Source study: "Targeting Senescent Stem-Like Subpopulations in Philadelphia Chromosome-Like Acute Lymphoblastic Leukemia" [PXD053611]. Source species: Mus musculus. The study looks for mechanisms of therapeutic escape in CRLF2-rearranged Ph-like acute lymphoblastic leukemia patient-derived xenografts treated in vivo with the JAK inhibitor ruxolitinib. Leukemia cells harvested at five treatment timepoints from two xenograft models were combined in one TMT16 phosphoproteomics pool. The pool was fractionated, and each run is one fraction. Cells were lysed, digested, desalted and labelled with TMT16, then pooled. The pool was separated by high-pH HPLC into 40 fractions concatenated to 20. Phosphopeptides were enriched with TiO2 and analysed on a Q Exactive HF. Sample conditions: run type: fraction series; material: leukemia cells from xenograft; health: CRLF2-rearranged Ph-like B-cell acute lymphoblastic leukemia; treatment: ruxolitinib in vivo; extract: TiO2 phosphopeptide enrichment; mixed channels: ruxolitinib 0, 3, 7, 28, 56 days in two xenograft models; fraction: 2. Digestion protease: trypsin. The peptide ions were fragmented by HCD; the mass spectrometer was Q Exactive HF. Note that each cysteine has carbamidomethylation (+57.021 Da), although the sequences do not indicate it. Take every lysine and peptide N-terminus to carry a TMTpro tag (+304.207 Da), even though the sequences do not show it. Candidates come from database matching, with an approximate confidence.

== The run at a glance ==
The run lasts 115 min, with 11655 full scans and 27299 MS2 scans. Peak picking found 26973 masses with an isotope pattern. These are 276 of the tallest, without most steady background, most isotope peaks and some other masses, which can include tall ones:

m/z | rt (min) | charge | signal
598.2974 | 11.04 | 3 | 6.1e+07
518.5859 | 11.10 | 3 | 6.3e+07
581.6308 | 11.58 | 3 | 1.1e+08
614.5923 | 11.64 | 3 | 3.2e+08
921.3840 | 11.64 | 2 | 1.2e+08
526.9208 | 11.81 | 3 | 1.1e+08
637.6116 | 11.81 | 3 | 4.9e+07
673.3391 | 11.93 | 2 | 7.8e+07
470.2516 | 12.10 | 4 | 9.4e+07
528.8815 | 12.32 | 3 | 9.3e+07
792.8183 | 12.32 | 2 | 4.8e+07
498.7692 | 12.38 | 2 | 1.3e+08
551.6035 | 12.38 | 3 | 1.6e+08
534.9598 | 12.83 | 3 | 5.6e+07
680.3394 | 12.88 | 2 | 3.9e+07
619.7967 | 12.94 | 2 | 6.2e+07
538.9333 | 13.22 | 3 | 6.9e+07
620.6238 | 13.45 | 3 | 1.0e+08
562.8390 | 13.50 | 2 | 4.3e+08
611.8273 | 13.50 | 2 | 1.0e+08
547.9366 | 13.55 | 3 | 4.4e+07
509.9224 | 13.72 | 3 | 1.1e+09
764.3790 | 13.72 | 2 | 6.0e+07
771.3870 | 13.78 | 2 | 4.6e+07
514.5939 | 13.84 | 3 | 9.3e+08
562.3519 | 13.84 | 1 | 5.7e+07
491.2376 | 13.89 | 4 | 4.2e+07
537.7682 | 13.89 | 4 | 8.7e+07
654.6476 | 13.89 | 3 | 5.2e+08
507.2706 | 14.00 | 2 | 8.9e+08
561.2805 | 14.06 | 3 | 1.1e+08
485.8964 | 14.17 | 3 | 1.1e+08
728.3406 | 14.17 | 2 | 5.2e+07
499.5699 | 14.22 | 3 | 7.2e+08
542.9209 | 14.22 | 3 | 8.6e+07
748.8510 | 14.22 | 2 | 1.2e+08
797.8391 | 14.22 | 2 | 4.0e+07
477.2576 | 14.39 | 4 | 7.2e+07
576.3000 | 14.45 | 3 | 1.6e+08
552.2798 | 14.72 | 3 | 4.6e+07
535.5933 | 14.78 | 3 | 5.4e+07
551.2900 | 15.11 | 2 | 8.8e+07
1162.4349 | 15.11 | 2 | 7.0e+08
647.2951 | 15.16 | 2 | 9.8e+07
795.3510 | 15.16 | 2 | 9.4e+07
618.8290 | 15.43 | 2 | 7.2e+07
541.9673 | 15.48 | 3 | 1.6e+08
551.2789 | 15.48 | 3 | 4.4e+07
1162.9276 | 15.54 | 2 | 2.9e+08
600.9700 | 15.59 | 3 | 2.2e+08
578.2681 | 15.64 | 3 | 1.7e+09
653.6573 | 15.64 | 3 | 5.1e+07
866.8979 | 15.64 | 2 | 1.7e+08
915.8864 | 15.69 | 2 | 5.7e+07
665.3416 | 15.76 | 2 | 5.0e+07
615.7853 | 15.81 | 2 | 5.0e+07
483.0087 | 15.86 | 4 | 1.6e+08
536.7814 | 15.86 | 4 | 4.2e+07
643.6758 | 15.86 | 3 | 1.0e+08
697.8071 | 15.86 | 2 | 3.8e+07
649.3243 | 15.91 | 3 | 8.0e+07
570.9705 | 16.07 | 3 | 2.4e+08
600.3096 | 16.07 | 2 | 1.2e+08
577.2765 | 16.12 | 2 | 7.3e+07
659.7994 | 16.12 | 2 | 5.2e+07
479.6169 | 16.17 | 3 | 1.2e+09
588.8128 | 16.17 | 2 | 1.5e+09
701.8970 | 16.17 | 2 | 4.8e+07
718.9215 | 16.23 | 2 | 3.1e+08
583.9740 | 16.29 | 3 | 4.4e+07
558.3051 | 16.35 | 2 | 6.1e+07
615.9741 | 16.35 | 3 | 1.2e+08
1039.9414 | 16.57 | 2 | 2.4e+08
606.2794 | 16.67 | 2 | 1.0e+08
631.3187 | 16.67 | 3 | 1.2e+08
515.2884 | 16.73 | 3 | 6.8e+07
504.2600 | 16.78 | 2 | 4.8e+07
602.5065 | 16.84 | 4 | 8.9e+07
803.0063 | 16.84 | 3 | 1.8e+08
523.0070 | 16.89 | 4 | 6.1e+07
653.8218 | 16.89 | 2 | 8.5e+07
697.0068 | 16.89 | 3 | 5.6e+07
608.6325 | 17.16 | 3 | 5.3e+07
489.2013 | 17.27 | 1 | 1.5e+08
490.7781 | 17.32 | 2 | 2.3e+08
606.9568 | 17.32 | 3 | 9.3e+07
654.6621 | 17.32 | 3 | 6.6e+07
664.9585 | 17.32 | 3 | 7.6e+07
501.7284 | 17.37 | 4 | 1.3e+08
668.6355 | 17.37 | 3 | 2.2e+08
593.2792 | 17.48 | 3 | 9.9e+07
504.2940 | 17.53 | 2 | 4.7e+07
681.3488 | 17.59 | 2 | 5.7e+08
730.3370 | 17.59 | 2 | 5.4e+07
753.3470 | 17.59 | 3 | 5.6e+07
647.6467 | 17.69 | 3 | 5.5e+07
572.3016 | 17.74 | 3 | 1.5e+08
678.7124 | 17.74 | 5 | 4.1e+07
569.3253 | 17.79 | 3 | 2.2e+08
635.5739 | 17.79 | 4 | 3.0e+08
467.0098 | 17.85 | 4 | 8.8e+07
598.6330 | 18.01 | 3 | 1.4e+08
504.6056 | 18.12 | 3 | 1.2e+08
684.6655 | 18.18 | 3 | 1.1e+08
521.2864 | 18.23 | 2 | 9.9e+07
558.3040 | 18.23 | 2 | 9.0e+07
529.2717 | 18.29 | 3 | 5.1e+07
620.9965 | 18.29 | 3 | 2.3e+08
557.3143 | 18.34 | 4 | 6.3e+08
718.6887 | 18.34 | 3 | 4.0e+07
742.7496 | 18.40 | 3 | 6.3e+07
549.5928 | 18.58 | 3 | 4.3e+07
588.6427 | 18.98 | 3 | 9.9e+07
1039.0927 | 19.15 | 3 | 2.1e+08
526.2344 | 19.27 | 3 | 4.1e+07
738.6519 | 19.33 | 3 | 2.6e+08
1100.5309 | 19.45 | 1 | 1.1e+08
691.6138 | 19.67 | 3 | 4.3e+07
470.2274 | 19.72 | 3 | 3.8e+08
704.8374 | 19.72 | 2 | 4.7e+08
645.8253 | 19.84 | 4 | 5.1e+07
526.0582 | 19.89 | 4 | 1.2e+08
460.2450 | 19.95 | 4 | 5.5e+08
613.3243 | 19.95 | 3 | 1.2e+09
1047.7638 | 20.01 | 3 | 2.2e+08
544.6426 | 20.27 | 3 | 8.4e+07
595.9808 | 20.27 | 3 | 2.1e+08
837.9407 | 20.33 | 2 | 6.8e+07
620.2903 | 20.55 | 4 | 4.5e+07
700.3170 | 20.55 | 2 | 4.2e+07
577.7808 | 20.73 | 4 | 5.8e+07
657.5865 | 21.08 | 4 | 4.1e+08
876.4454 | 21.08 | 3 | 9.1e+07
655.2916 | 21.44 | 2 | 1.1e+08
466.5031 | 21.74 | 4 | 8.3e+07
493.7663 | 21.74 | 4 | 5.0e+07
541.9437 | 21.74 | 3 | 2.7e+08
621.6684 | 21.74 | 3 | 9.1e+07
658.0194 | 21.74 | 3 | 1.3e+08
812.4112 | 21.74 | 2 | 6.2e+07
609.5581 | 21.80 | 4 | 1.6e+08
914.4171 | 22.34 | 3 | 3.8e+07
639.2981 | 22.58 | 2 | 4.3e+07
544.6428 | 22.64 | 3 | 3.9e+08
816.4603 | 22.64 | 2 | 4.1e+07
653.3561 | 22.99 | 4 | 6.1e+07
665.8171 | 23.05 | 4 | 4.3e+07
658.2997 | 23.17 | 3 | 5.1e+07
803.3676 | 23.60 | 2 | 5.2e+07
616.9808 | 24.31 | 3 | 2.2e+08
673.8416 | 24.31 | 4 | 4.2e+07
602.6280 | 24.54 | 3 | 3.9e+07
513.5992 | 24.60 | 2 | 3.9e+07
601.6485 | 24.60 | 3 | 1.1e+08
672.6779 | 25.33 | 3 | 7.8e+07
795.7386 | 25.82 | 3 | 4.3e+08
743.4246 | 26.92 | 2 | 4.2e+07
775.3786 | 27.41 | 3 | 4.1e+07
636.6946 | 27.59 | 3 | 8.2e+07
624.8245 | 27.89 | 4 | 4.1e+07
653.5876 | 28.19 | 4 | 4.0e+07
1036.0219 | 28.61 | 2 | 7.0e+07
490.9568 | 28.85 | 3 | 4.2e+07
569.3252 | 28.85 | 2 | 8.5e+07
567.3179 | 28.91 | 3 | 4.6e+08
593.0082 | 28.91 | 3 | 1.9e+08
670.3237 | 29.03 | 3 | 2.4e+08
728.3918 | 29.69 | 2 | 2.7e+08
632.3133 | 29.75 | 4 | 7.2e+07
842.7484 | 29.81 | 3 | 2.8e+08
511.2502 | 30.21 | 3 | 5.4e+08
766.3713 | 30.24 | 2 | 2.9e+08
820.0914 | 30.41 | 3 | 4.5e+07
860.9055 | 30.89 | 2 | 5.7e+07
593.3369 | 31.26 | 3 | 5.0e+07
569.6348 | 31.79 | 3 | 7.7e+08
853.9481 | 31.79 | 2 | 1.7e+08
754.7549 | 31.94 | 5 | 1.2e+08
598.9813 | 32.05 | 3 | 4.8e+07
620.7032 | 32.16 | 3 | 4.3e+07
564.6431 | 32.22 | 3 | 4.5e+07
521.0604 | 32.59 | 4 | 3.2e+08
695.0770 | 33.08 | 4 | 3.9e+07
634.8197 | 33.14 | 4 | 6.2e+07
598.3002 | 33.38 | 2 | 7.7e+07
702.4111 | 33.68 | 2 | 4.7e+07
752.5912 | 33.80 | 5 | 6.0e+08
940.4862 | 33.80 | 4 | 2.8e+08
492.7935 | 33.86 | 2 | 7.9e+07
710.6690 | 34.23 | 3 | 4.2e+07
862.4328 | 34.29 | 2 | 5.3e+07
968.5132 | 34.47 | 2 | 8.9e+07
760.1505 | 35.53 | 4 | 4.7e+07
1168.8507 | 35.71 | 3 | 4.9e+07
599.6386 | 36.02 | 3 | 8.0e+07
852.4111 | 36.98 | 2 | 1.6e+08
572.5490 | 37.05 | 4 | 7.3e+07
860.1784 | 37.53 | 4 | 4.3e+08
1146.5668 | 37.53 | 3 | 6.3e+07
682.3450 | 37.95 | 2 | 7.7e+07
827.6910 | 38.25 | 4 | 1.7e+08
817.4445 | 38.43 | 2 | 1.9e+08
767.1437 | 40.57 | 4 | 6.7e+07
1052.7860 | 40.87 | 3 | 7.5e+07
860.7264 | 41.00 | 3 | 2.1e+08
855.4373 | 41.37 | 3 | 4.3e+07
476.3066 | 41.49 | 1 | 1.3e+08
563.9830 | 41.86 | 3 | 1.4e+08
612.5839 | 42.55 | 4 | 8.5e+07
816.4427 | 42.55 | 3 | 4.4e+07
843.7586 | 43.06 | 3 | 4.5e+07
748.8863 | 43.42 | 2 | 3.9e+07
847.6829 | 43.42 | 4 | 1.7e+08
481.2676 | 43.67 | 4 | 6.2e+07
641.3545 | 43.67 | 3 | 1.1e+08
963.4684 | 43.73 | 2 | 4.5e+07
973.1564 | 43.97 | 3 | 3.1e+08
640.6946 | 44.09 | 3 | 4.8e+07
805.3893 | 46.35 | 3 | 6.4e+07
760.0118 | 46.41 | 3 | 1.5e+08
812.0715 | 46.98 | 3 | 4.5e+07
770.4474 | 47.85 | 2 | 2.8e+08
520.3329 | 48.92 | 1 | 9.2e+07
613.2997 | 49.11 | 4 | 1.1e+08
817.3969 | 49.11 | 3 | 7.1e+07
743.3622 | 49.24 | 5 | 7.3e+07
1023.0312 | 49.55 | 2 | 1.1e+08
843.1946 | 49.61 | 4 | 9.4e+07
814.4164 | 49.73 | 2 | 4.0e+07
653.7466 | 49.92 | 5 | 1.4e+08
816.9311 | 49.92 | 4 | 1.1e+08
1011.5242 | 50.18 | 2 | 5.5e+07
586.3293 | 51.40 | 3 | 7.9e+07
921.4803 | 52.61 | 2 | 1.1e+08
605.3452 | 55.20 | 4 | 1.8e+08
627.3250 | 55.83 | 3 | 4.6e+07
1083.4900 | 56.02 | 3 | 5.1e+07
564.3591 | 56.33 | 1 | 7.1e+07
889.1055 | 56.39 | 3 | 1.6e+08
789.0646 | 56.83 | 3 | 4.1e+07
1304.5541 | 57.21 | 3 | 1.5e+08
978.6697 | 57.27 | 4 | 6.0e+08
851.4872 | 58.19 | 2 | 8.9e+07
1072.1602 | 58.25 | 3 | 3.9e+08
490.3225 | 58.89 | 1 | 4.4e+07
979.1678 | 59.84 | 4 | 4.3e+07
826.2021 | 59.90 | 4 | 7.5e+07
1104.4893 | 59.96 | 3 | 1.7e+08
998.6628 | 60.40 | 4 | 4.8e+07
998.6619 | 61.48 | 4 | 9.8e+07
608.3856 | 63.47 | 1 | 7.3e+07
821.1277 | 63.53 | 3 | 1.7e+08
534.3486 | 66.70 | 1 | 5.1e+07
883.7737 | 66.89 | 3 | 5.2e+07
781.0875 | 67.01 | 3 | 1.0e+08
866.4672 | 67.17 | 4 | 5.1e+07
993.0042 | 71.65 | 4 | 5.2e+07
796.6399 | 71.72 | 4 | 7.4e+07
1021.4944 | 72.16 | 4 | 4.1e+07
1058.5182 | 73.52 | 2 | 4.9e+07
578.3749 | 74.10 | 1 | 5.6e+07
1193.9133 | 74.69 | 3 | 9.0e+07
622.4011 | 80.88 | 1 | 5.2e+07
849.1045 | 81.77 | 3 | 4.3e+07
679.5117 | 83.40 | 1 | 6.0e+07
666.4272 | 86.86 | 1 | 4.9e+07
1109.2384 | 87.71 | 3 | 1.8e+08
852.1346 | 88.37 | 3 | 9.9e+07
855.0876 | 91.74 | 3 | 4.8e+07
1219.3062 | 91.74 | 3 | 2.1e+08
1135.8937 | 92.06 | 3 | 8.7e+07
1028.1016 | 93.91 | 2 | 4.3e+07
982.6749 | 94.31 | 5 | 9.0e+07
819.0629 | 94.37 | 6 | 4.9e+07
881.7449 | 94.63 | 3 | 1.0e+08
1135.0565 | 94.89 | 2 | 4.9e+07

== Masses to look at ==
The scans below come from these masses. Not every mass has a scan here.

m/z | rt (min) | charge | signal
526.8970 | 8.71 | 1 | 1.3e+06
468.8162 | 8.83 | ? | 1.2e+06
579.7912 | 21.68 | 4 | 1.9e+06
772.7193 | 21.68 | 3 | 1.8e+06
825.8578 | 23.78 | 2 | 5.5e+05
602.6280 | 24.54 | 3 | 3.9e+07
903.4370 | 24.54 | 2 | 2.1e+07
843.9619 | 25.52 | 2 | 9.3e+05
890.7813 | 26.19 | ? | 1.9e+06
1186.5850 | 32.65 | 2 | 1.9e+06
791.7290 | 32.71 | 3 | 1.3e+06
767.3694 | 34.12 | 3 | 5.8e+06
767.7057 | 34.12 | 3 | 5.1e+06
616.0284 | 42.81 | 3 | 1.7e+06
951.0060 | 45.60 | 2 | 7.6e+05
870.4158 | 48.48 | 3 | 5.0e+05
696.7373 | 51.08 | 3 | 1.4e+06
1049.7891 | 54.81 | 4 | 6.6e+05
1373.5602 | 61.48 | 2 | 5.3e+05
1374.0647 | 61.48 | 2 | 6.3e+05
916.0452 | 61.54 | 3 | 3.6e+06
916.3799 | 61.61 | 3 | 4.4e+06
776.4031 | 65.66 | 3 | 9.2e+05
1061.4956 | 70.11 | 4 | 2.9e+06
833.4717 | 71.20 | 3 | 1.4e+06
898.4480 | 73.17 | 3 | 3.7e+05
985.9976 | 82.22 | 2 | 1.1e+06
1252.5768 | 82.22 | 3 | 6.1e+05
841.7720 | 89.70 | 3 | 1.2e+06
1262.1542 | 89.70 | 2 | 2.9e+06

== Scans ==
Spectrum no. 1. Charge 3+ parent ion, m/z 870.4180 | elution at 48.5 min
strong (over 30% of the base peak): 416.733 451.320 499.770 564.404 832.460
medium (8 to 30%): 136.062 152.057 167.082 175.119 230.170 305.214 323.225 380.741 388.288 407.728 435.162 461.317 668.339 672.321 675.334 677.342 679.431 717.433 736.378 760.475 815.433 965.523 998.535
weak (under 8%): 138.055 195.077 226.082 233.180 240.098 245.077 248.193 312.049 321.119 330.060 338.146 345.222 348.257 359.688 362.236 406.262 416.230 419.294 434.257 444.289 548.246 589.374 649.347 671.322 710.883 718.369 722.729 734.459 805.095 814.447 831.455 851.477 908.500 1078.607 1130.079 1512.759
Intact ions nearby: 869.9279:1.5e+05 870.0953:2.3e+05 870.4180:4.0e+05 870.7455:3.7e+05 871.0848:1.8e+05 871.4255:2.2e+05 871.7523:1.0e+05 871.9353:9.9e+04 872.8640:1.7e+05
Peptide candidates:
1. RQQDPS(ph)PGS(ph)NLGGGDDLK, probability 99%
Assignments: 832.460 [b4+], 416.733 [b4++], 451.320 [y1+], 564.404 [y2+], 499.770 [b6-H3PO4++], 305.214 [cleaved tag], 815.433 [b4-NH3+], 965.523 [y7+], 679.431 [y3+], 998.535 [b6-H3PO4+], 717.433 [b3+], 461.317 [b1+], 407.728 [b4-H2O++], 814.447 [b4-H2O+], 589.374 [b2+], 908.500 [y6+], 851.477 [y5+], 1078.607 [y8+], 671.322 [y10-H2O++]

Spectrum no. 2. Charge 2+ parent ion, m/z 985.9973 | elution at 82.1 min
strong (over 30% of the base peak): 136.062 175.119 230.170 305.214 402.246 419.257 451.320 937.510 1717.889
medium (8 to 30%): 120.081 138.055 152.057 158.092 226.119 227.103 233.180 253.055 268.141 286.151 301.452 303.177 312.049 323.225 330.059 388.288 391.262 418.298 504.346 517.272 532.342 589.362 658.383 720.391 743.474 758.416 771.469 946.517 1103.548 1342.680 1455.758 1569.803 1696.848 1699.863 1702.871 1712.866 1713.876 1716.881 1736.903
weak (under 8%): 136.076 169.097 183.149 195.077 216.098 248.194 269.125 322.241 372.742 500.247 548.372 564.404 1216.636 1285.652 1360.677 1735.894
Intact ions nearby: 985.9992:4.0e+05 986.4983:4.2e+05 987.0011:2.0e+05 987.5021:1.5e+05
Peptide candidates:
1. NLGS(ph)INTELQDVQR, probability 90%
2. NLGSINT(ph)ELQDVQR, probability 5%
The peaks do not settle the modification site.
Assignments (first sequence): 402.246 [y3+], 419.257 [b1+], 175.119 [y1+], 305.214 [cleaved tag], 758.416 [y6+], 658.383 [b4-H3PO4+], 532.342 [b2+], 771.469 [b5-H3PO4+], 391.262 [a1+], 504.346 [a2+], 589.362 [b3+], 158.092 [y1-NH3+], 517.272 [y4+], 303.177 [y2+], 286.151 [y2-NH3+], 500.247 [y4-NH3+]

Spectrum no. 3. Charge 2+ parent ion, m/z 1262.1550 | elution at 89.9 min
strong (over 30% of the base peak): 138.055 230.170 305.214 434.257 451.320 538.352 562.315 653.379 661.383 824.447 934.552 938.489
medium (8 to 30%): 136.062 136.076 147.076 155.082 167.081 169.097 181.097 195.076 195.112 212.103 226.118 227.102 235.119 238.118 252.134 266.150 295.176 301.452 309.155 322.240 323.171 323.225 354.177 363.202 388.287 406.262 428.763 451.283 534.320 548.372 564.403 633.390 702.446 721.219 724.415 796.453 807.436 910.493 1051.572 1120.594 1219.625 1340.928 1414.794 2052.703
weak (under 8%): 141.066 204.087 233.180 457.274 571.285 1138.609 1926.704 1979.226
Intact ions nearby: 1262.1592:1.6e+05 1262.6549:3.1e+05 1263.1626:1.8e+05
Peptide candidates:
1. EQVYNISINGS(ph)PLADSK, probability 95%
Assignments: 538.352 [y2+], 562.315 [b2+], 434.257 [b1+], 661.383 [b3+], 451.320 [y1+], 938.489 [b5+], 305.214 [cleaved tag], 824.447 [b4+], 653.379 [y3+], 934.552 [y6+], 1051.572 [b6+], 633.390 [a3+], 724.415 [y4+], 534.320 [a2+], 1120.594 [b7-H2O+], 136.076 [imm Y], 910.493 [a5+], 796.453 [a4+], 406.262 [a1+], 1138.609 [b7+]

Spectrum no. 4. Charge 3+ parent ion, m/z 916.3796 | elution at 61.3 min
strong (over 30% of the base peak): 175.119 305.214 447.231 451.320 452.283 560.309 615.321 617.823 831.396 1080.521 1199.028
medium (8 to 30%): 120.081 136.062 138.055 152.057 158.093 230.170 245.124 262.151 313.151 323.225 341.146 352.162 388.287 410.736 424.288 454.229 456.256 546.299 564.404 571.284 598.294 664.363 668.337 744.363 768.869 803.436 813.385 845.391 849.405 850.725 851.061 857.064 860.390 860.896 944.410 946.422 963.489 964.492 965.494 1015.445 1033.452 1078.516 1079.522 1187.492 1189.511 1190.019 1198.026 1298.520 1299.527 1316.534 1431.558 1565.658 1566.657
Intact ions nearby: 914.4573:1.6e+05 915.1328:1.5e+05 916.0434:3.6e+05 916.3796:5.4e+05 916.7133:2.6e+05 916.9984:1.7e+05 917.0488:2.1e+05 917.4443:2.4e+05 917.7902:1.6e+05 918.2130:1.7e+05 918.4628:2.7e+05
Peptide candidates:
1. FPDRLADDEGDS(ph)DSES(ph)VGQSR selected as M+1, probability 95%
Assignments: 831.396 [y8-H3PO4+], 452.283 [b1+], 560.309 [b7++], 617.823 [b8++], 447.231 [y4+], 175.119 [y1+], 305.214 [cleaved tag], 615.321 [y6-H3PO4+], 546.299 [y5+], 424.288 [a1+], 664.363 [b3+], 456.256 [internal DRLA], 158.093 [y1-NH3+], 744.363 [y7-H3PO4+], 262.151 [y2+], 245.124 [y2-NH3+], 803.436 [b4-NH3+], 860.896 [b13-H3PO4++ isotope], 410.736 [b4++], 946.422 [y9-H3PO4+], 860.390 [b13-H3PO4++], 120.081 [imm F], 668.337 [internal PDRLAD]

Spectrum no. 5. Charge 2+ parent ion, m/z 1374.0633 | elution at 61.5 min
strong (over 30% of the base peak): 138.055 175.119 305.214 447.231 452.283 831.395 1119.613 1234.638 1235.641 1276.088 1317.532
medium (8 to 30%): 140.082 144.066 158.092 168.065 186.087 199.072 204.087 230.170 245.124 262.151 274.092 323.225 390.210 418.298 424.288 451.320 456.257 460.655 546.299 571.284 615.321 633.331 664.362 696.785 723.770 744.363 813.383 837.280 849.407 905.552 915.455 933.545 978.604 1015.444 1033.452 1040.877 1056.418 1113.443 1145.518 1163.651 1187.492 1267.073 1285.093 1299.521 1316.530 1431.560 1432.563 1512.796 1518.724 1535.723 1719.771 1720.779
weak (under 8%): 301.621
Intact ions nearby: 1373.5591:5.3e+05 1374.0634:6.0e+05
Peptide candidates:
1. FPDRLADDEGDS(ph)DS(ph)ESVGQSR selected as M+1, probability 55%
2. FPDRLADDEGDS(ph)DSES(ph)VGQSR selected as M+1, probability 45%
The peaks do not settle the modification site.
Assignments (first sequence): 831.395 [y8-H3PO4+], 1119.613 [b7+], 1235.641 [b8+ isotope], 452.283 [b1+], 1234.638 [b8+], 447.231 [y4+], 305.214 [cleaved tag], 175.119 [y1+], 615.321 [y6-H2O+], 424.288 [a1+], 546.299 [y5+], 1535.723 [b11+], 664.362 [b3+], 456.257 [internal DRLA], 158.092 [y1-NH3+], 744.363 [y7-H2O+], 245.124 [y2-NH3+], 1720.779 [b13-H3PO4+ isotope], 390.210 [y3+], 633.331 [y6+], 262.151 [y2+], 1719.771 [b13-H3PO4+], 933.545 [b5+], 905.552 [a5+]

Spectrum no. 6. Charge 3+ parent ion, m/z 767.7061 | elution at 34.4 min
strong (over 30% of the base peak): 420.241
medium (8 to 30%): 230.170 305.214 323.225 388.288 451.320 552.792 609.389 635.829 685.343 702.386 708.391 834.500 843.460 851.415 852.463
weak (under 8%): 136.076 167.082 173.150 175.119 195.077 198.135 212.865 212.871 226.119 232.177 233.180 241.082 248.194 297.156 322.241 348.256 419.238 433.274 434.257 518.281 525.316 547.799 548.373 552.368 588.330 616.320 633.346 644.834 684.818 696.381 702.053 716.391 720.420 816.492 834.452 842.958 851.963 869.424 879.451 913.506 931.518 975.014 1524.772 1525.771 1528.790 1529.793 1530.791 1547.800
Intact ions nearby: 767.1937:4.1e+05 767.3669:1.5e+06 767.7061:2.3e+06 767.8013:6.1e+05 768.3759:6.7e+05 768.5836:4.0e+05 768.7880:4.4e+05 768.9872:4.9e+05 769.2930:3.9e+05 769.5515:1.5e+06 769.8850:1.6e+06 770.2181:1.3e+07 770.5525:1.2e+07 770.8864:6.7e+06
Peptide candidates:
1. DPAGAYRS(ph)PS(ph)PQGTK selected as M+1, probability 90%
Assignments: 420.241 [b1+], 451.320 [y1+], 305.214 [cleaved tag], 834.500 [y5+], 609.389 [y3+], 552.792 [b8-H3PO4++], 716.391 [b5+], 616.320 [internal PAGAYR], 552.368 [y2+], 226.119 [internal PQ], 136.076 [imm Y], 518.281 [b7++], 588.330 [b3+], 684.818 [b10-H3PO4++], 816.492 [y5-H2O+], 879.451 [b6+], 297.156 [internal PAGA], 720.420 [y4-NH3+]

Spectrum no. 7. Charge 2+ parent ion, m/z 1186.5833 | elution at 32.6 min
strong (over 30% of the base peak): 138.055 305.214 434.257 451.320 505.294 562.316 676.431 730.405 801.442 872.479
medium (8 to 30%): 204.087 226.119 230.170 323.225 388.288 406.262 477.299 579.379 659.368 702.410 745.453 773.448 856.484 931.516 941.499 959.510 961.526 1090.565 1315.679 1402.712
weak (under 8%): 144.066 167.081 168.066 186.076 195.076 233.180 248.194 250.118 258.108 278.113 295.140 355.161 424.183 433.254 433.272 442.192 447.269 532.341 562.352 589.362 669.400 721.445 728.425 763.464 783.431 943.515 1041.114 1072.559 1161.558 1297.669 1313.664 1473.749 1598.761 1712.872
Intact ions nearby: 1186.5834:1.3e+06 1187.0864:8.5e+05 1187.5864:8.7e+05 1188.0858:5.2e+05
Peptide candidates:
1. EAGPAAASPQESES(ph)PQK, probability 60%
2. EAGPAAASPQES(ph)ESPQK, probability 40%
The peaks do not settle the modification site.
Assignments (first sequence): 434.257 [b1+], 676.431 [y3+], 451.320 [y1+], 801.442 [b6+], 730.405 [b5+], 505.294 [b2+], 562.316 [b3+], 872.479 [b7+], 305.214 [cleaved tag], 702.410 [a5+], 1315.679 [y9-H3PO4+], 406.262 [a1+], 959.510 [b8+], 745.453 [y4-H3PO4+], 773.448 [a6+], 226.119 [internal PQ], 941.499 [b8-H2O+], 1402.712 [y10-H3PO4+], 579.379 [y2+], 1090.565 [y7-H3PO4+], 961.526 [y6-H3PO4+], 659.368 [b4+], 477.299 [a2+], 931.516 [a8+], 442.192 [internal SPQE], 1473.749 [y11-H3PO4+], 355.161 [internal PQE], 783.431 [b6-H2O+], 1712.872 [y14-H3PO4+], 258.108 [internal QE], 562.352 [y2-NH3+], 1598.761 [b14-H3PO4+], 1313.664 [b11+]

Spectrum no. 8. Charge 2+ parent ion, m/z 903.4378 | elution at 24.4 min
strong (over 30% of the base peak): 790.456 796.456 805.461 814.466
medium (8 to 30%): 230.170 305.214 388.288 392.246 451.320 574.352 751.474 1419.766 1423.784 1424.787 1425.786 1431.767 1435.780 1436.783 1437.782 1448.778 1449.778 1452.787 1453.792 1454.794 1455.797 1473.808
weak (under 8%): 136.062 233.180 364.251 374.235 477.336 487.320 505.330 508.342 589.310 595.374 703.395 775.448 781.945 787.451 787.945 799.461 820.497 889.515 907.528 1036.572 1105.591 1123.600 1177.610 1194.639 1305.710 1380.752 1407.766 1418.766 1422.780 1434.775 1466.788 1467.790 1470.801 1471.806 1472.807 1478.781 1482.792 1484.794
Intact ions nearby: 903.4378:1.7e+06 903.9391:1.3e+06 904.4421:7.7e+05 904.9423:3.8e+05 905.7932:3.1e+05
Peptide candidates:
1. SIS(ph)ESS(ph)RSGK, probability 80%
Assignments: 392.246 [b1+], 305.214 [cleaved tag], 751.474 [y4+], 574.352 [b3-H3PO4+], 451.320 [y1+], 595.374 [y3+], 907.528 [y6-H3PO4+], 505.330 [b2+], 703.395 [b4-H3PO4+], 508.342 [y2+], 820.497 [y5-H3PO4+], 477.336 [a2+], 487.320 [b2-H2O+], 364.251 [a1+], 1036.572 [y7-H3PO4+]

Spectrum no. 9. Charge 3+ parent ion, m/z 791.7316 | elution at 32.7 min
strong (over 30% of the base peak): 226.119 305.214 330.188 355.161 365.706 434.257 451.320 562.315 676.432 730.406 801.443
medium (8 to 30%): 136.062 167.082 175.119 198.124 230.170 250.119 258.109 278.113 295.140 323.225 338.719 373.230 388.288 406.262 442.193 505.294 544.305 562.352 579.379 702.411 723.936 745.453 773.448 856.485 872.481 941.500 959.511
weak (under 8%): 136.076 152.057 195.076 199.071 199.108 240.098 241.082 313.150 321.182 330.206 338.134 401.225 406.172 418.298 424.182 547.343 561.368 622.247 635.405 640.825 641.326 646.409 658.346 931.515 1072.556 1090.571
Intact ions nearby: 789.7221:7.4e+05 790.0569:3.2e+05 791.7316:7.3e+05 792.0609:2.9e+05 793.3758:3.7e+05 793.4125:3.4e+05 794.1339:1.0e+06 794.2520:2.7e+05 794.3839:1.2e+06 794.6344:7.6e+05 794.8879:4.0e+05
Peptide candidates:
1. EAGPAAASPQESES(ph)PQK selected as M+1, probability 90%
Assignments: 451.320 [y1+], 562.315 [b3+], 226.119 [internal PQ], 730.406 [b5+], 676.432 [y3+], 801.443 [b6+], 434.257 [b1+], 355.161 [internal PQE], 305.214 [cleaved tag], 373.230 [y4-H3PO4++], 505.294 [b2+], 872.481 [b7+], 562.352 [y2-NH3+], 579.379 [y2+], 959.511 [b8+], 338.719 [y3++], 544.305 [b3-H2O+], 745.453 [y4-H3PO4+], 702.411 [a5+], 295.140 [internal SPQ-H2O], 941.500 [b8-H2O+], 198.124 [internal PQ-CO], 406.262 [a1+], 442.193 [internal SPQE], 773.448 [a6+], 258.109 [internal QE], 1090.571 [y7-H3PO4+], 658.346 [y9-H3PO4++], 931.515 [a8+], 330.206 [y3-NH3++], 313.150 [internal SPQ], 561.368 [y2-H2O+], 240.098 [internal QE-H2O]

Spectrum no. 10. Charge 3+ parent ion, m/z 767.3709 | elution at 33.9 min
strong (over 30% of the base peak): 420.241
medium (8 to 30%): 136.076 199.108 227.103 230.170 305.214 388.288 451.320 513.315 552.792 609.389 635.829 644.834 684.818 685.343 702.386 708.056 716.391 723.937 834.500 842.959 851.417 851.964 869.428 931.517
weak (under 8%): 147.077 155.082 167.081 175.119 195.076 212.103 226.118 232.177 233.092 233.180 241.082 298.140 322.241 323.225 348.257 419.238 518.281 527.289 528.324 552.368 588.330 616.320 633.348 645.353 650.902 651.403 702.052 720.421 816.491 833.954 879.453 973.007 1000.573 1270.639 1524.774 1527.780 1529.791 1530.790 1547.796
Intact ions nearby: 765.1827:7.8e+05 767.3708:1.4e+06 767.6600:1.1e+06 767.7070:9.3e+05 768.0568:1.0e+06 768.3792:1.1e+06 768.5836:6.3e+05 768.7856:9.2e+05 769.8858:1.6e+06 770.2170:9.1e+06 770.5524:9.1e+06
Peptide candidates:
1. DPAGAYRS(ph)PS(ph)PQGTK, probability 99%
Assignments: 420.241 [b1+], 552.792 [b8-H3PO4++], 834.500 [y5+], 305.214 [cleaved tag], 609.389 [y3+], 451.320 [y1+], 136.076 [imm Y], 716.391 [b5+], 684.818 [b10-H3PO4++], 616.320 [internal PAGAYR], 518.281 [b7++], 552.368 [y2+], 588.330 [b3+], 816.491 [y5-H2O+], 645.353 [b4+], 1000.573 [y7-H3PO4+], 720.421 [y4-NH3+], 879.453 [b6+], 226.118 [internal PQ]

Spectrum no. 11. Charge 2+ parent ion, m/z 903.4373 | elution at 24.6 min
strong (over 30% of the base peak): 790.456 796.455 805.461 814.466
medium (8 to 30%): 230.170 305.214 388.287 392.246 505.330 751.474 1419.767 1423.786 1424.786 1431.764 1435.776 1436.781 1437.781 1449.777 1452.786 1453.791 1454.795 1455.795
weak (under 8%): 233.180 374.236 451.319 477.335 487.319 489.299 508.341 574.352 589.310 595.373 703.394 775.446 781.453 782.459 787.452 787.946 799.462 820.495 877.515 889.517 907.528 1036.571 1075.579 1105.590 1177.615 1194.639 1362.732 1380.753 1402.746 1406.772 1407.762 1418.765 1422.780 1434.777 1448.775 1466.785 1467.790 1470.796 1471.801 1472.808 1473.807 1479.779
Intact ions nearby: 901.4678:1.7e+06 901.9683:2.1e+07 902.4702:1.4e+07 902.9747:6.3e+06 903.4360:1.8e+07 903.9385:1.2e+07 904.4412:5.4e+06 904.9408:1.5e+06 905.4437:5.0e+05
Peptide candidates:
1. SIS(ph)ESS(ph)RSGK, probability 85%
Assignments: 392.246 [b1+], 305.214 [cleaved tag], 505.330 [b2+], 751.474 [y4+], 703.394 [b4-H3PO4+], 595.373 [y3+], 574.352 [b3-H3PO4+], 451.319 [y1+], 907.528 [y6-H3PO4+], 508.341 [y2+], 820.495 [y5-H3PO4+], 487.319 [b2-H2O+], 477.335 [a2+], 1036.571 [y7-H3PO4+]

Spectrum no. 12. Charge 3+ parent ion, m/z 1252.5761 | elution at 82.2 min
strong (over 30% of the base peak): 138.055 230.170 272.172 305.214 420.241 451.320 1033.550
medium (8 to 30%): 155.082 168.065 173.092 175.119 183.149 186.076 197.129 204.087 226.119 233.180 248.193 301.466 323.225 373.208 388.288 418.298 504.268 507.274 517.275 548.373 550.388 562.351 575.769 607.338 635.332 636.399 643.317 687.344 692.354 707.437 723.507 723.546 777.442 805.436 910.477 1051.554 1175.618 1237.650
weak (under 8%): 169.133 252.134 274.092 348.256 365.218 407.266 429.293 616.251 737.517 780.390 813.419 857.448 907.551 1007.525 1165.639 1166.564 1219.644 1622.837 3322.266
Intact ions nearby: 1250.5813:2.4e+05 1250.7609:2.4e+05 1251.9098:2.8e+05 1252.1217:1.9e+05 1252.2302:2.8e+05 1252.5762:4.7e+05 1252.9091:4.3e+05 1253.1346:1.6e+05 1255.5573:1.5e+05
Peptide candidates:
1. DSQGLLDSS(ph)LM(ox)AS(ph)GTASRSEDEESLAGQK selected as M+2, probability 10%
2. DSQGLLDSS(ph)LM(ox)ASGTASRS(ph)EDEESLAGQK selected as M+2, probability 10%
3. DSQGLLDSS(ph)LM(ox)ASGTAS(ph)RSEDEESLAGQK selected as M+2, probability 10%
4. DSQGLLDSS(ph)LM(ox)ASGT(ph)ASRSEDEESLAGQK selected as M+2, probability 5%
The peaks do not settle the modification site.
Assignments (first sequence): 451.320 [y1+], 420.241 [b1+], 1033.550 [b7+], 305.214 [cleaved tag], 636.399 [y3+], 707.437 [y4+], 692.354 [b4+], 805.436 [b5+], 635.332 [b3+], 507.274 [b2+], 562.351 [y2-NH3+], 607.338 [a3+], 777.442 [a5+], 907.551 [y6+], 1165.639 [y8+]

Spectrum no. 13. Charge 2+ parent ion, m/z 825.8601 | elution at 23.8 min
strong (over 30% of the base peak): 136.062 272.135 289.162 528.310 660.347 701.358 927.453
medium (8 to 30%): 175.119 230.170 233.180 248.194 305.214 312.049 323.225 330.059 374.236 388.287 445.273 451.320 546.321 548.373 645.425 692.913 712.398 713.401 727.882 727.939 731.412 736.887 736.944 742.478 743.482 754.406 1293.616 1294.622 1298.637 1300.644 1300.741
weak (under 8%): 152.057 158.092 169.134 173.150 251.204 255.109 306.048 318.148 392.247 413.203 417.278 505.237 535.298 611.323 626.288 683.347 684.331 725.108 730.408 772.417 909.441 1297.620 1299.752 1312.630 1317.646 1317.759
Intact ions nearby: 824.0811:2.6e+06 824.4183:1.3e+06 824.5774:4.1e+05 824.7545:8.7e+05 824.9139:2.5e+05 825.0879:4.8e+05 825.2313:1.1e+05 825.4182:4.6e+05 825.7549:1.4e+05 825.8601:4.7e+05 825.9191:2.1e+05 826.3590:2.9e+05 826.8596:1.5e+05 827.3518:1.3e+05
Peptide candidates:
1. S(ph)AT(ph)PEPVTDNR, probability 99%
Assignments: 289.162 [y2+], 701.358 [y6+], 927.453 [y8+], 272.135 [y2-NH3+], 175.119 [y1+], 305.214 [cleaved tag], 445.273 [b2-H3PO4+], 158.092 [y1-NH3+], 683.347 [y6-H2O+], 684.331 [y6-NH3+], 909.441 [y8-H2O+], 626.288 [b3-H3PO4+], 505.237 [y4+], 413.203 [internal PVTD]

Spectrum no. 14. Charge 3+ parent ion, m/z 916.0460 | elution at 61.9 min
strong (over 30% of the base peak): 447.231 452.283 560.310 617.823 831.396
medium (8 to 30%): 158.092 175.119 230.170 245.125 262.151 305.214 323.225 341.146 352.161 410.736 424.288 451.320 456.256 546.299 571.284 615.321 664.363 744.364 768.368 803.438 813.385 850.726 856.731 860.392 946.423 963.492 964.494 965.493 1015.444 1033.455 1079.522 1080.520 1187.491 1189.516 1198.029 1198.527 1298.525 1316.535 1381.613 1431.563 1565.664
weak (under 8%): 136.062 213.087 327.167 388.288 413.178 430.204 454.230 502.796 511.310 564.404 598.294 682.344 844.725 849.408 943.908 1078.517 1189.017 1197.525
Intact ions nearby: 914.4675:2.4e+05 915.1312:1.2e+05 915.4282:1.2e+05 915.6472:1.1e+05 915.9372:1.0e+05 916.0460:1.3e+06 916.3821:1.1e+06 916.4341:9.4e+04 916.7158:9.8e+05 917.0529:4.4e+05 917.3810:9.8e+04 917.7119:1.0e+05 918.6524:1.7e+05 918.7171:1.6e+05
Peptide candidates:
1. FPDRLADDEGDS(ph)DSES(ph)VGQSR, probability 95%
Assignments: 831.396 [y8-H3PO4+], 452.283 [b1+], 617.823 [b8++], 560.310 [b7++], 447.231 [y4+], 175.119 [y1+], 615.321 [y6-H3PO4+], 546.299 [y5+], 424.288 [a1+], 305.214 [cleaved tag], 664.363 [b3+], 860.392 [b13-H3PO4++], 768.368 [b11++], 262.151 [y2+], 410.736 [b4++], 456.256 [internal DRLA], 744.364 [y7-H3PO4+], 158.092 [y1-NH3+], 803.438 [b4-NH3+], 245.125 [y2-NH3+], 946.423 [y9-H3PO4+], 430.204 [y4-NH3+], 682.344 [b9++], 213.087 [internal PD], 502.796 [b6++]

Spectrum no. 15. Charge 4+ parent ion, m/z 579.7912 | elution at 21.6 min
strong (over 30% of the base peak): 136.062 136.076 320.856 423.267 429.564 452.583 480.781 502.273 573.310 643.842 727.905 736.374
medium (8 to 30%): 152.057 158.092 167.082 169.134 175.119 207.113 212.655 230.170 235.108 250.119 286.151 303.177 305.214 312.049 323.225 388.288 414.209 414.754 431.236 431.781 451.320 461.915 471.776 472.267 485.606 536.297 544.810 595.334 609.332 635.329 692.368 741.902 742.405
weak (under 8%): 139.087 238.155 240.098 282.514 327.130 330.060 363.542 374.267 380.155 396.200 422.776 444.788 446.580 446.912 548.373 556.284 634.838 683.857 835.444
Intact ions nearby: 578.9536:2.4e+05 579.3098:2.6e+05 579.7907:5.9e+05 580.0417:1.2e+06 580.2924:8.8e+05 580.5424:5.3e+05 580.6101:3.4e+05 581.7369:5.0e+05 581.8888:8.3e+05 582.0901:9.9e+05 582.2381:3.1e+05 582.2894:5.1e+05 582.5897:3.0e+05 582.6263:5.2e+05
Peptide candidates:
1. RRLDDQES(ph)PVYAAQQR, probability 99%
Assignments: 480.781 [b5++], 736.374 [y6+], 136.076 [imm Y], 573.310 [y5+], 502.273 [y4+], 643.842 [b8-H3PO4++], 423.267 [b4++], 320.856 [b5+++], 175.119 [y1+], 472.267 [b5-NH3++], 207.113 [internal YA-CO], 286.151 [y2-NH3+], 305.214 [cleaved tag], 471.776 [b5-H2O++], 692.368 [b9-H3PO4++], 431.236 [y3+], 544.810 [b6++], 742.405 [b10-H3PO4++ isotope], 235.108 [internal YA], 741.902 [b10-H3PO4++], 414.754 [b4-NH3++], 609.332 [b7++], 303.177 [y2+], 414.209 [y3-NH3+], 536.297 [b6-NH3++], 158.092 [y1-NH3+], 282.514 [b4+++], 835.444 [y7+], 363.542 [b6+++], 556.284 [y5-NH3+]

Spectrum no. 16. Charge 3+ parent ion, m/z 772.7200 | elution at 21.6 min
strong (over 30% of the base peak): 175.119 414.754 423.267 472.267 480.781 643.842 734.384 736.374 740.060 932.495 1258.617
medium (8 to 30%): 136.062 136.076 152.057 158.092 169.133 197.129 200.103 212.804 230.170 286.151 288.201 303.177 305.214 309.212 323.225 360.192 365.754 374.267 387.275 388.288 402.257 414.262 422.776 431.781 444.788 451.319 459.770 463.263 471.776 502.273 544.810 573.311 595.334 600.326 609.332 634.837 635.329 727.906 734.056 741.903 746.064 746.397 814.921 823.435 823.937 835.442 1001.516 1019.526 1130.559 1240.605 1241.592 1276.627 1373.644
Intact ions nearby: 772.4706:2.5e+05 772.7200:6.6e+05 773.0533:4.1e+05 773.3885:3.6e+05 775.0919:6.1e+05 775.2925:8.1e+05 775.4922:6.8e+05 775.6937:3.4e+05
The same neutral mass as scan 15, at another charge and at about the same time. The peaks in common include scan 15's b6++, b7++, y1+, y2+, y4+, y5+, y6+ and y7+.
Peptide candidates:
1. RRLDDQES(ph)PVYAAQQR, probability 99%
Assignments: 932.495 [y8+], 480.781 [b5++], 423.267 [b4++], 472.267 [b5-NH3++], 740.060 [precursor-H3PO4+++], 175.119 [y1+], 643.842 [b8-H3PO4++], 736.374 [y6+], 1258.617 [y11-H3PO4+], 414.754 [b4-NH3++], 471.776 [b5-H2O++], 1001.516 [y9-H3PO4+], 573.311 [y5+], 1373.644 [y12-H3PO4+], 305.214 [cleaved tag], 286.151 [y2-NH3+], 309.212 [b2++], 502.273 [y4+], 136.076 [imm Y], 158.092 [y1-NH3+], 169.133 [internal PV-CO], 1130.559 [y10-H3PO4+], 741.903 [b10-H3PO4++], 609.332 [b7++], 823.937 [b11-H3PO4++ isotope], 365.754 [b3++], 197.129 [internal PV], 544.810 [b6++], 303.177 [y2+], 835.442 [y7+], 823.435 [b11-H3PO4++], 600.326 [b7-H2O++], 414.262 [b4-H2O++], 200.103 [internal AQ], 360.192 [internal PVY]

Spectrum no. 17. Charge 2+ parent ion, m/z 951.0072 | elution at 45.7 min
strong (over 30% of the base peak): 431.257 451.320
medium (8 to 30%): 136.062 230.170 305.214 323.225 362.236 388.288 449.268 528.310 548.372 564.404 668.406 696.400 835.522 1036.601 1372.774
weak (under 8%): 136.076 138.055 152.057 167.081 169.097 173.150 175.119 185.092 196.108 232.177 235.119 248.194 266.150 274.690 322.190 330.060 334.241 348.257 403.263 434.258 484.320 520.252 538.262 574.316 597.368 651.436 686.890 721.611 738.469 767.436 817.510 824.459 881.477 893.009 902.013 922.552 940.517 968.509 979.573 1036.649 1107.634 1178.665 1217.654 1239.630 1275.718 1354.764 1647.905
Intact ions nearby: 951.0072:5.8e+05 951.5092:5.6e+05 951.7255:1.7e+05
Peptide candidates:
1. GS(ph)PPAAGGSPSSLK, probability 99%
Assignments: 431.257 [b2-H3PO4+], 451.320 [y1+], 835.522 [y5+], 305.214 [cleaved tag], 362.236 [b1+], 1372.774 [y12+], 528.310 [b3-H3PO4+], 696.400 [b5-H3PO4+], 564.404 [y2+], 1036.601 [y8+], 651.436 [y3+], 767.436 [b6-H3PO4+], 902.013 [precursor-H3PO4++], 1275.718 [y11+], 686.890 [y12++], 968.509 [b9-H3PO4+], 167.081 [internal SP-H2O], 1107.634 [y9+], 922.552 [y6+], 979.573 [y7+], 185.092 [internal SP], 1178.665 [y10+], 738.469 [y4+], 881.477 [b8-H3PO4+], 266.150 [internal PPA], 334.241 [a1+], 1354.764 [y12-H2O+], 1239.630 [b12-H3PO4+], 817.510 [y5-H2O+], 824.459 [b7-H3PO4+], 169.097 [internal PA]

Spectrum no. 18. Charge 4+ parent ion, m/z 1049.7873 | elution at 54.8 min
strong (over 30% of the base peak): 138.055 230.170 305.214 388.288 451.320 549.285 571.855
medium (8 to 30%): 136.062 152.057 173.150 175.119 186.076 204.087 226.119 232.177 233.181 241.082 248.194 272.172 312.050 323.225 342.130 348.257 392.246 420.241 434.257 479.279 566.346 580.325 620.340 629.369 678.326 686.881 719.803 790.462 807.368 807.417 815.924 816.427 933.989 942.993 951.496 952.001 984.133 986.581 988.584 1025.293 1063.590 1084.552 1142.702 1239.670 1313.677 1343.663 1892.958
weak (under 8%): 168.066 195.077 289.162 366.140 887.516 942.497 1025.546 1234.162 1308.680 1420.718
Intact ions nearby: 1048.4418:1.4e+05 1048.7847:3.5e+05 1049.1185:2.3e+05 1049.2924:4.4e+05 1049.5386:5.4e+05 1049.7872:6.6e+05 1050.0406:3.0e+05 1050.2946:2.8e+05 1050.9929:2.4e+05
Peptide candidates:
1. EDEEKPKIEDVGS(ph)DEEDDSGKDK selected as M+2, probability 99%
Assignments: 451.320 [y1+], 305.214 [cleaved tag], 549.285 [b2+], 571.855 [y5++], 566.346 [y2+], 434.257 [b1+], 1239.670 [b5+], 629.369 [y6++], 807.368 [b4+], 1063.590 [b10++], 807.417 [y9-NH3++], 1142.702 [y5+], 986.581 [internal PKIEDV], 678.326 [b3+], 816.427 [y9++ isotope], 790.462 [internal KIED], 686.881 [y7++], 815.924 [y9++], 620.340 [b5++], 887.516 [internal PKIED]

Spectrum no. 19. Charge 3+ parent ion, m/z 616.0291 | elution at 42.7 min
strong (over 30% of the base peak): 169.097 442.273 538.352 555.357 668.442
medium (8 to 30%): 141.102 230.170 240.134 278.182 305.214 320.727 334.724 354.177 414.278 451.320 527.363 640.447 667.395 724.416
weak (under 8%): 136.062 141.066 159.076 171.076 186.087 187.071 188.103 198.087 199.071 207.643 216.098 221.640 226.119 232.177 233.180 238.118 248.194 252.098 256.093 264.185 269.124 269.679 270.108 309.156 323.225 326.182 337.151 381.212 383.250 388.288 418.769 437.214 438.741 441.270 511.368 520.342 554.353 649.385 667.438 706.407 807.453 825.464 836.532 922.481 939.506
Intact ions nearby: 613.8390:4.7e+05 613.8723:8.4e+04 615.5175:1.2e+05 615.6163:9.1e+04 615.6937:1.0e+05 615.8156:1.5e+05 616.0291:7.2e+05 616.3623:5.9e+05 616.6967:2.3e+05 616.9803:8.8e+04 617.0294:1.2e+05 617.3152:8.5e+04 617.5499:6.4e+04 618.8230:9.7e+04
Peptide candidates:
1. HLIPAANTGESK, probability 99%
Assignments: 555.357 [b2+], 442.273 [b1+], 668.442 [b3+], 538.352 [y2+], 169.097 [internal PA], 451.320 [y1+], 724.416 [y4+], 240.134 [internal PAA], 414.278 [a1+], 141.102 [internal PA-CO], 527.363 [a2+], 640.447 [a3+], 305.214 [cleaved tag], 354.177 [internal PAAN], 278.182 [b2++], 334.724 [b3++], 667.395 [y3+], 825.464 [y5+], 221.640 [b1++], 216.098 [internal NT], 159.076 [internal TG], 649.385 [y3-H2O+], 939.506 [y6+], 418.769 [b5++], 383.250 [b4++], 520.342 [y2-H2O+], 836.532 [b5+], 922.481 [y6-NH3+], 186.087 [internal AN], 706.407 [y4-H2O+], 141.066 [internal TG-H2O], 188.103 [internal NT-CO], 807.453 [y5-H2O+], 187.071 [internal GE], 198.087 [internal NT-H2O], 269.679 [y2++]

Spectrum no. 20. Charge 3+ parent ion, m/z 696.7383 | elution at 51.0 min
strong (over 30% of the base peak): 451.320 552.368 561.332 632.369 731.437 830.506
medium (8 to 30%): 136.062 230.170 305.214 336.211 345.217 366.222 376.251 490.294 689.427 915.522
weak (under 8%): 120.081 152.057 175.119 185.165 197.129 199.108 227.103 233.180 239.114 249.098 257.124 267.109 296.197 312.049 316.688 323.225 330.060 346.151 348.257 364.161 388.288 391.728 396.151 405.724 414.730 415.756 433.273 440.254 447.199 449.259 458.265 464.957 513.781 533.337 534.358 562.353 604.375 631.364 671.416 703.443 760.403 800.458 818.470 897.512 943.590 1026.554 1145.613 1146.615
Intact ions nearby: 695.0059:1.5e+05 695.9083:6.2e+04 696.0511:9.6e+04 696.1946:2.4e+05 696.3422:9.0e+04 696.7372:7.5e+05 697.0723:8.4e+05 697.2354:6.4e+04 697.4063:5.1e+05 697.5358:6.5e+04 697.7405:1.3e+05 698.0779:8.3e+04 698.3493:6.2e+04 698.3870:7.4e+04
Peptide candidates:
1. AAGAAAIITEPEHTK, probability 99%
Assignments: 552.368 [y2+], 830.506 [b7+], 451.320 [y1+], 336.211 [y3-H2O++], 915.522 [y5+], 689.427 [y3+], 376.251 [b1+], 345.217 [y3++], 305.214 [cleaved tag], 671.416 [y3-H2O+], 943.590 [b8+], 458.265 [y5++], 449.259 [y5-H2O++], 897.512 [y5-H2O+], 348.257 [a1+], 534.358 [y2-H2O+], 364.161 [internal PEH], 1146.615 [y7+ isotope], 1026.554 [y6-H2O+], 1145.613 [y7+], 800.458 [y4-H2O+], 513.781 [y6-H2O++], 346.151 [internal PEH-H2O], 818.470 [y4+]

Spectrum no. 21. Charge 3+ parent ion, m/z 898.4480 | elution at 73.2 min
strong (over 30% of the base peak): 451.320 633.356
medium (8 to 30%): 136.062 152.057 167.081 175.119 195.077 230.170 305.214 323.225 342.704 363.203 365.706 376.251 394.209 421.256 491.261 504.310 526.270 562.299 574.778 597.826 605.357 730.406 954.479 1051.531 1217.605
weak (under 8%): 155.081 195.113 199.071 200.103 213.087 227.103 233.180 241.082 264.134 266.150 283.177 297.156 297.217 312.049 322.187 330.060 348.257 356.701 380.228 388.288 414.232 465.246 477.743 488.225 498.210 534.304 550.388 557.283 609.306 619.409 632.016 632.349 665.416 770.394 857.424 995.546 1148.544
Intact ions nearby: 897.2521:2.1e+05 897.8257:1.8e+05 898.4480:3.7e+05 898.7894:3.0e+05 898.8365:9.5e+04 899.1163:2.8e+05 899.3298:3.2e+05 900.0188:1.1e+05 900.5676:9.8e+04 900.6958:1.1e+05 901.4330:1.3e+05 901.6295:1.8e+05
Peptide candidates:
1. AQEPPPAQALAPS(ph)PPSHPDVFR, probability 90%
Assignments: 633.356 [b3+], 954.479 [y8+], 1217.605 [y11-H3PO4+], 504.310 [b2+], 421.256 [y3+], 491.261 [internal PPPAQ], 526.270 [y9++], 376.251 [b1+], 1051.531 [y9+], 394.209 [internal PPAQ], 730.406 [b4+], 305.214 [cleaved tag], 562.299 [internal PPPAQA], 175.119 [y1+], 605.357 [a3+], 363.203 [internal PPPA], 857.424 [y7+], 297.156 [internal PAQ], 995.546 [b7+], 195.113 [internal PP], 770.394 [y6+], 213.087 [internal PD], 348.257 [a1+], 477.743 [y8++], 609.306 [y11-H3PO4++], 465.246 [internal PPAQA], 266.150 [internal PPA], 227.103 [internal EP], 322.187 [y2+], 200.103 [internal AQ]

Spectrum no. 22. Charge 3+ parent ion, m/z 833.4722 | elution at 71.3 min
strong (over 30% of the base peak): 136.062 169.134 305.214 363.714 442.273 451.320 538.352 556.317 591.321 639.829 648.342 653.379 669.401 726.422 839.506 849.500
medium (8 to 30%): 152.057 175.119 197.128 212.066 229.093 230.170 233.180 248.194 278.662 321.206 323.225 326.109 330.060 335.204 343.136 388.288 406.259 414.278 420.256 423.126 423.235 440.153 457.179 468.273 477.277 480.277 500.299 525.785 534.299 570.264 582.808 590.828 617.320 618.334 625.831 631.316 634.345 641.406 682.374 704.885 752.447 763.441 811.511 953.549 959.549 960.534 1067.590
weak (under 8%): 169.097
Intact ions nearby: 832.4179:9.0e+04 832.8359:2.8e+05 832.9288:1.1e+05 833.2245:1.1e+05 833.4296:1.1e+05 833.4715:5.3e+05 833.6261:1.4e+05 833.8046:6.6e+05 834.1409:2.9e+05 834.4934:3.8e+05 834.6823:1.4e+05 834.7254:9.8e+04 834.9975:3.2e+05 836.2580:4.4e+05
Peptide candidates:
1. HNLGINNNNILQPVDSK, probability 99%
Assignments: 849.500 [y5+], 538.352 [y2+], 363.714 [b4++], 556.317 [b2+], 726.422 [b4+], 451.320 [y1+], 653.379 [y3+], 669.401 [b3+], 442.273 [b1+], 839.506 [b5+], 648.342 [b9++], 639.829 [b9-NH3++], 305.214 [cleaved tag], 169.134 [internal PV-CO], 591.321 [b8++], 229.093 [internal NN], 477.277 [b6++], 278.662 [b2++], 811.511 [a5+], 534.299 [b7++], 953.549 [b6+], 641.406 [a3+], 582.808 [b8-NH3++], 414.278 [a1+], 335.204 [b3++], 704.885 [b10++], 420.256 [b5++], 752.447 [y4+], 960.534 [y6-NH3+], 480.277 [y6-H2O++], 343.136 [internal NNN], 525.785 [b7-NH3++], 457.179 [internal NNNN], 959.549 [y6-H2O+], 197.128 [internal PV], 1067.590 [b7+], 468.273 [b6-H2O++]

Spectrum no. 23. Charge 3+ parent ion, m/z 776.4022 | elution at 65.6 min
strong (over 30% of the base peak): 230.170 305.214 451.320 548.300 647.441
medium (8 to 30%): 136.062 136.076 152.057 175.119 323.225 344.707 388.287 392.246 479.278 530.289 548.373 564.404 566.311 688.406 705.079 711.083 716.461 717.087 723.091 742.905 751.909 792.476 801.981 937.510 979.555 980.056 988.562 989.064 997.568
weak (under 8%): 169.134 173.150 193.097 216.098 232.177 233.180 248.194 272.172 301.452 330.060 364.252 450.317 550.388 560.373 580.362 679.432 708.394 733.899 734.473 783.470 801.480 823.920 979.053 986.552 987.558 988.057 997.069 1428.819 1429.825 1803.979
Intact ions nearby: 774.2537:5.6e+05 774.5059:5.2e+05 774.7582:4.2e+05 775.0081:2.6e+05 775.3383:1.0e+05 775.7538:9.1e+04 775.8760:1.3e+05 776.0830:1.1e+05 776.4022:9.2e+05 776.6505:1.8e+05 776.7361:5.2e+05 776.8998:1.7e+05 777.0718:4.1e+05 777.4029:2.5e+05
Peptide candidates:
1. SSS(ph)PVT(ph)ELTARSPVK, probability 40%
2. SSS(ph)PVTELTARS(ph)PVK, probability 35%
3. SSS(ph)PVTELT(ph)ARSPVK, probability 15%
The peaks do not settle the modification site.
Assignments (first sequence): 451.320 [y1+], 548.300 [b3-H3PO4+], 647.441 [y3+], 305.214 [cleaved tag], 392.246 [b1+], 792.476 [y12-H3PO4++], 716.461 [y4-H2O+], 479.278 [b2+], 550.388 [y2+], 364.252 [a1+], 734.473 [y4+]

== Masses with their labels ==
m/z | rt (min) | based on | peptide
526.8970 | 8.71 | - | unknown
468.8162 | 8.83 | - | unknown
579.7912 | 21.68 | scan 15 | RRLDDQES(ph)PVYAAQQR
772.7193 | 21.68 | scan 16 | RRLDDQES(ph)PVYAAQQR
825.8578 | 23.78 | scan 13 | S(ph)AT(ph)PEPVTDNR
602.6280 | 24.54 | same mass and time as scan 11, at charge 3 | SIS(ph)ESS(ph)RSGK
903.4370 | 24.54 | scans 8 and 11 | SIS(ph)ESS(ph)RSGK
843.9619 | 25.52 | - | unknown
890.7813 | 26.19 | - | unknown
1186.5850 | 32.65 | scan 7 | EAGPAAASPQESES(ph)PQK (site uncertain)
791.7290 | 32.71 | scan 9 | EAGPAAASPQESES(ph)PQK selected as M+1
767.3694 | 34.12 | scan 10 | DPAGAYRS(ph)PS(ph)PQGTK
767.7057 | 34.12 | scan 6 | DPAGAYRS(ph)PS(ph)PQGTK selected as M+1
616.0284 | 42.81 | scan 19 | HLIPAANTGESK
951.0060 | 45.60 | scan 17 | GS(ph)PPAAGGSPSSLK
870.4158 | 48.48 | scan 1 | RQQDPS(ph)PGS(ph)NLGGGDDLK
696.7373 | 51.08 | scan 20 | AAGAAAIITEPEHTK
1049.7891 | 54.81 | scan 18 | EDEEKPKIEDVGS(ph)DEEDDSGKDK selected as M+2
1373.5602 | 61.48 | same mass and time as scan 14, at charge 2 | FPDRLADDEGDS(ph)DSES(ph)VGQSR
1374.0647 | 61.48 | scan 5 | FPDRLADDEGDS(ph)DS(ph)ESVGQSR selected as M+1 (site uncertain)
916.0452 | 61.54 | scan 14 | FPDRLADDEGDS(ph)DSES(ph)VGQSR
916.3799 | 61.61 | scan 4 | FPDRLADDEGDS(ph)DSES(ph)VGQSR selected as M+1
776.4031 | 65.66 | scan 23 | SSS(ph)PVT(ph)ELTARSPVK (site uncertain)
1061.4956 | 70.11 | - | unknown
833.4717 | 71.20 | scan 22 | HNLGINNNNILQPVDSK
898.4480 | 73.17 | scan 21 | AQEPPPAQALAPS(ph)PPSHPDVFR
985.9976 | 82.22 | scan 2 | NLGS(ph)INTELQDVQR (site uncertain)
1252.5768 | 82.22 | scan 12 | DSQGLLDSS(ph)LM(ox)AS(ph)GTASRSEDEESLAGQK selected as M+2 (only a guess)
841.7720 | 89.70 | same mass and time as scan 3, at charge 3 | EQVYNISINGS(ph)PLADSK
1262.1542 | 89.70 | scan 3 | EQVYNISINGS(ph)PLADSK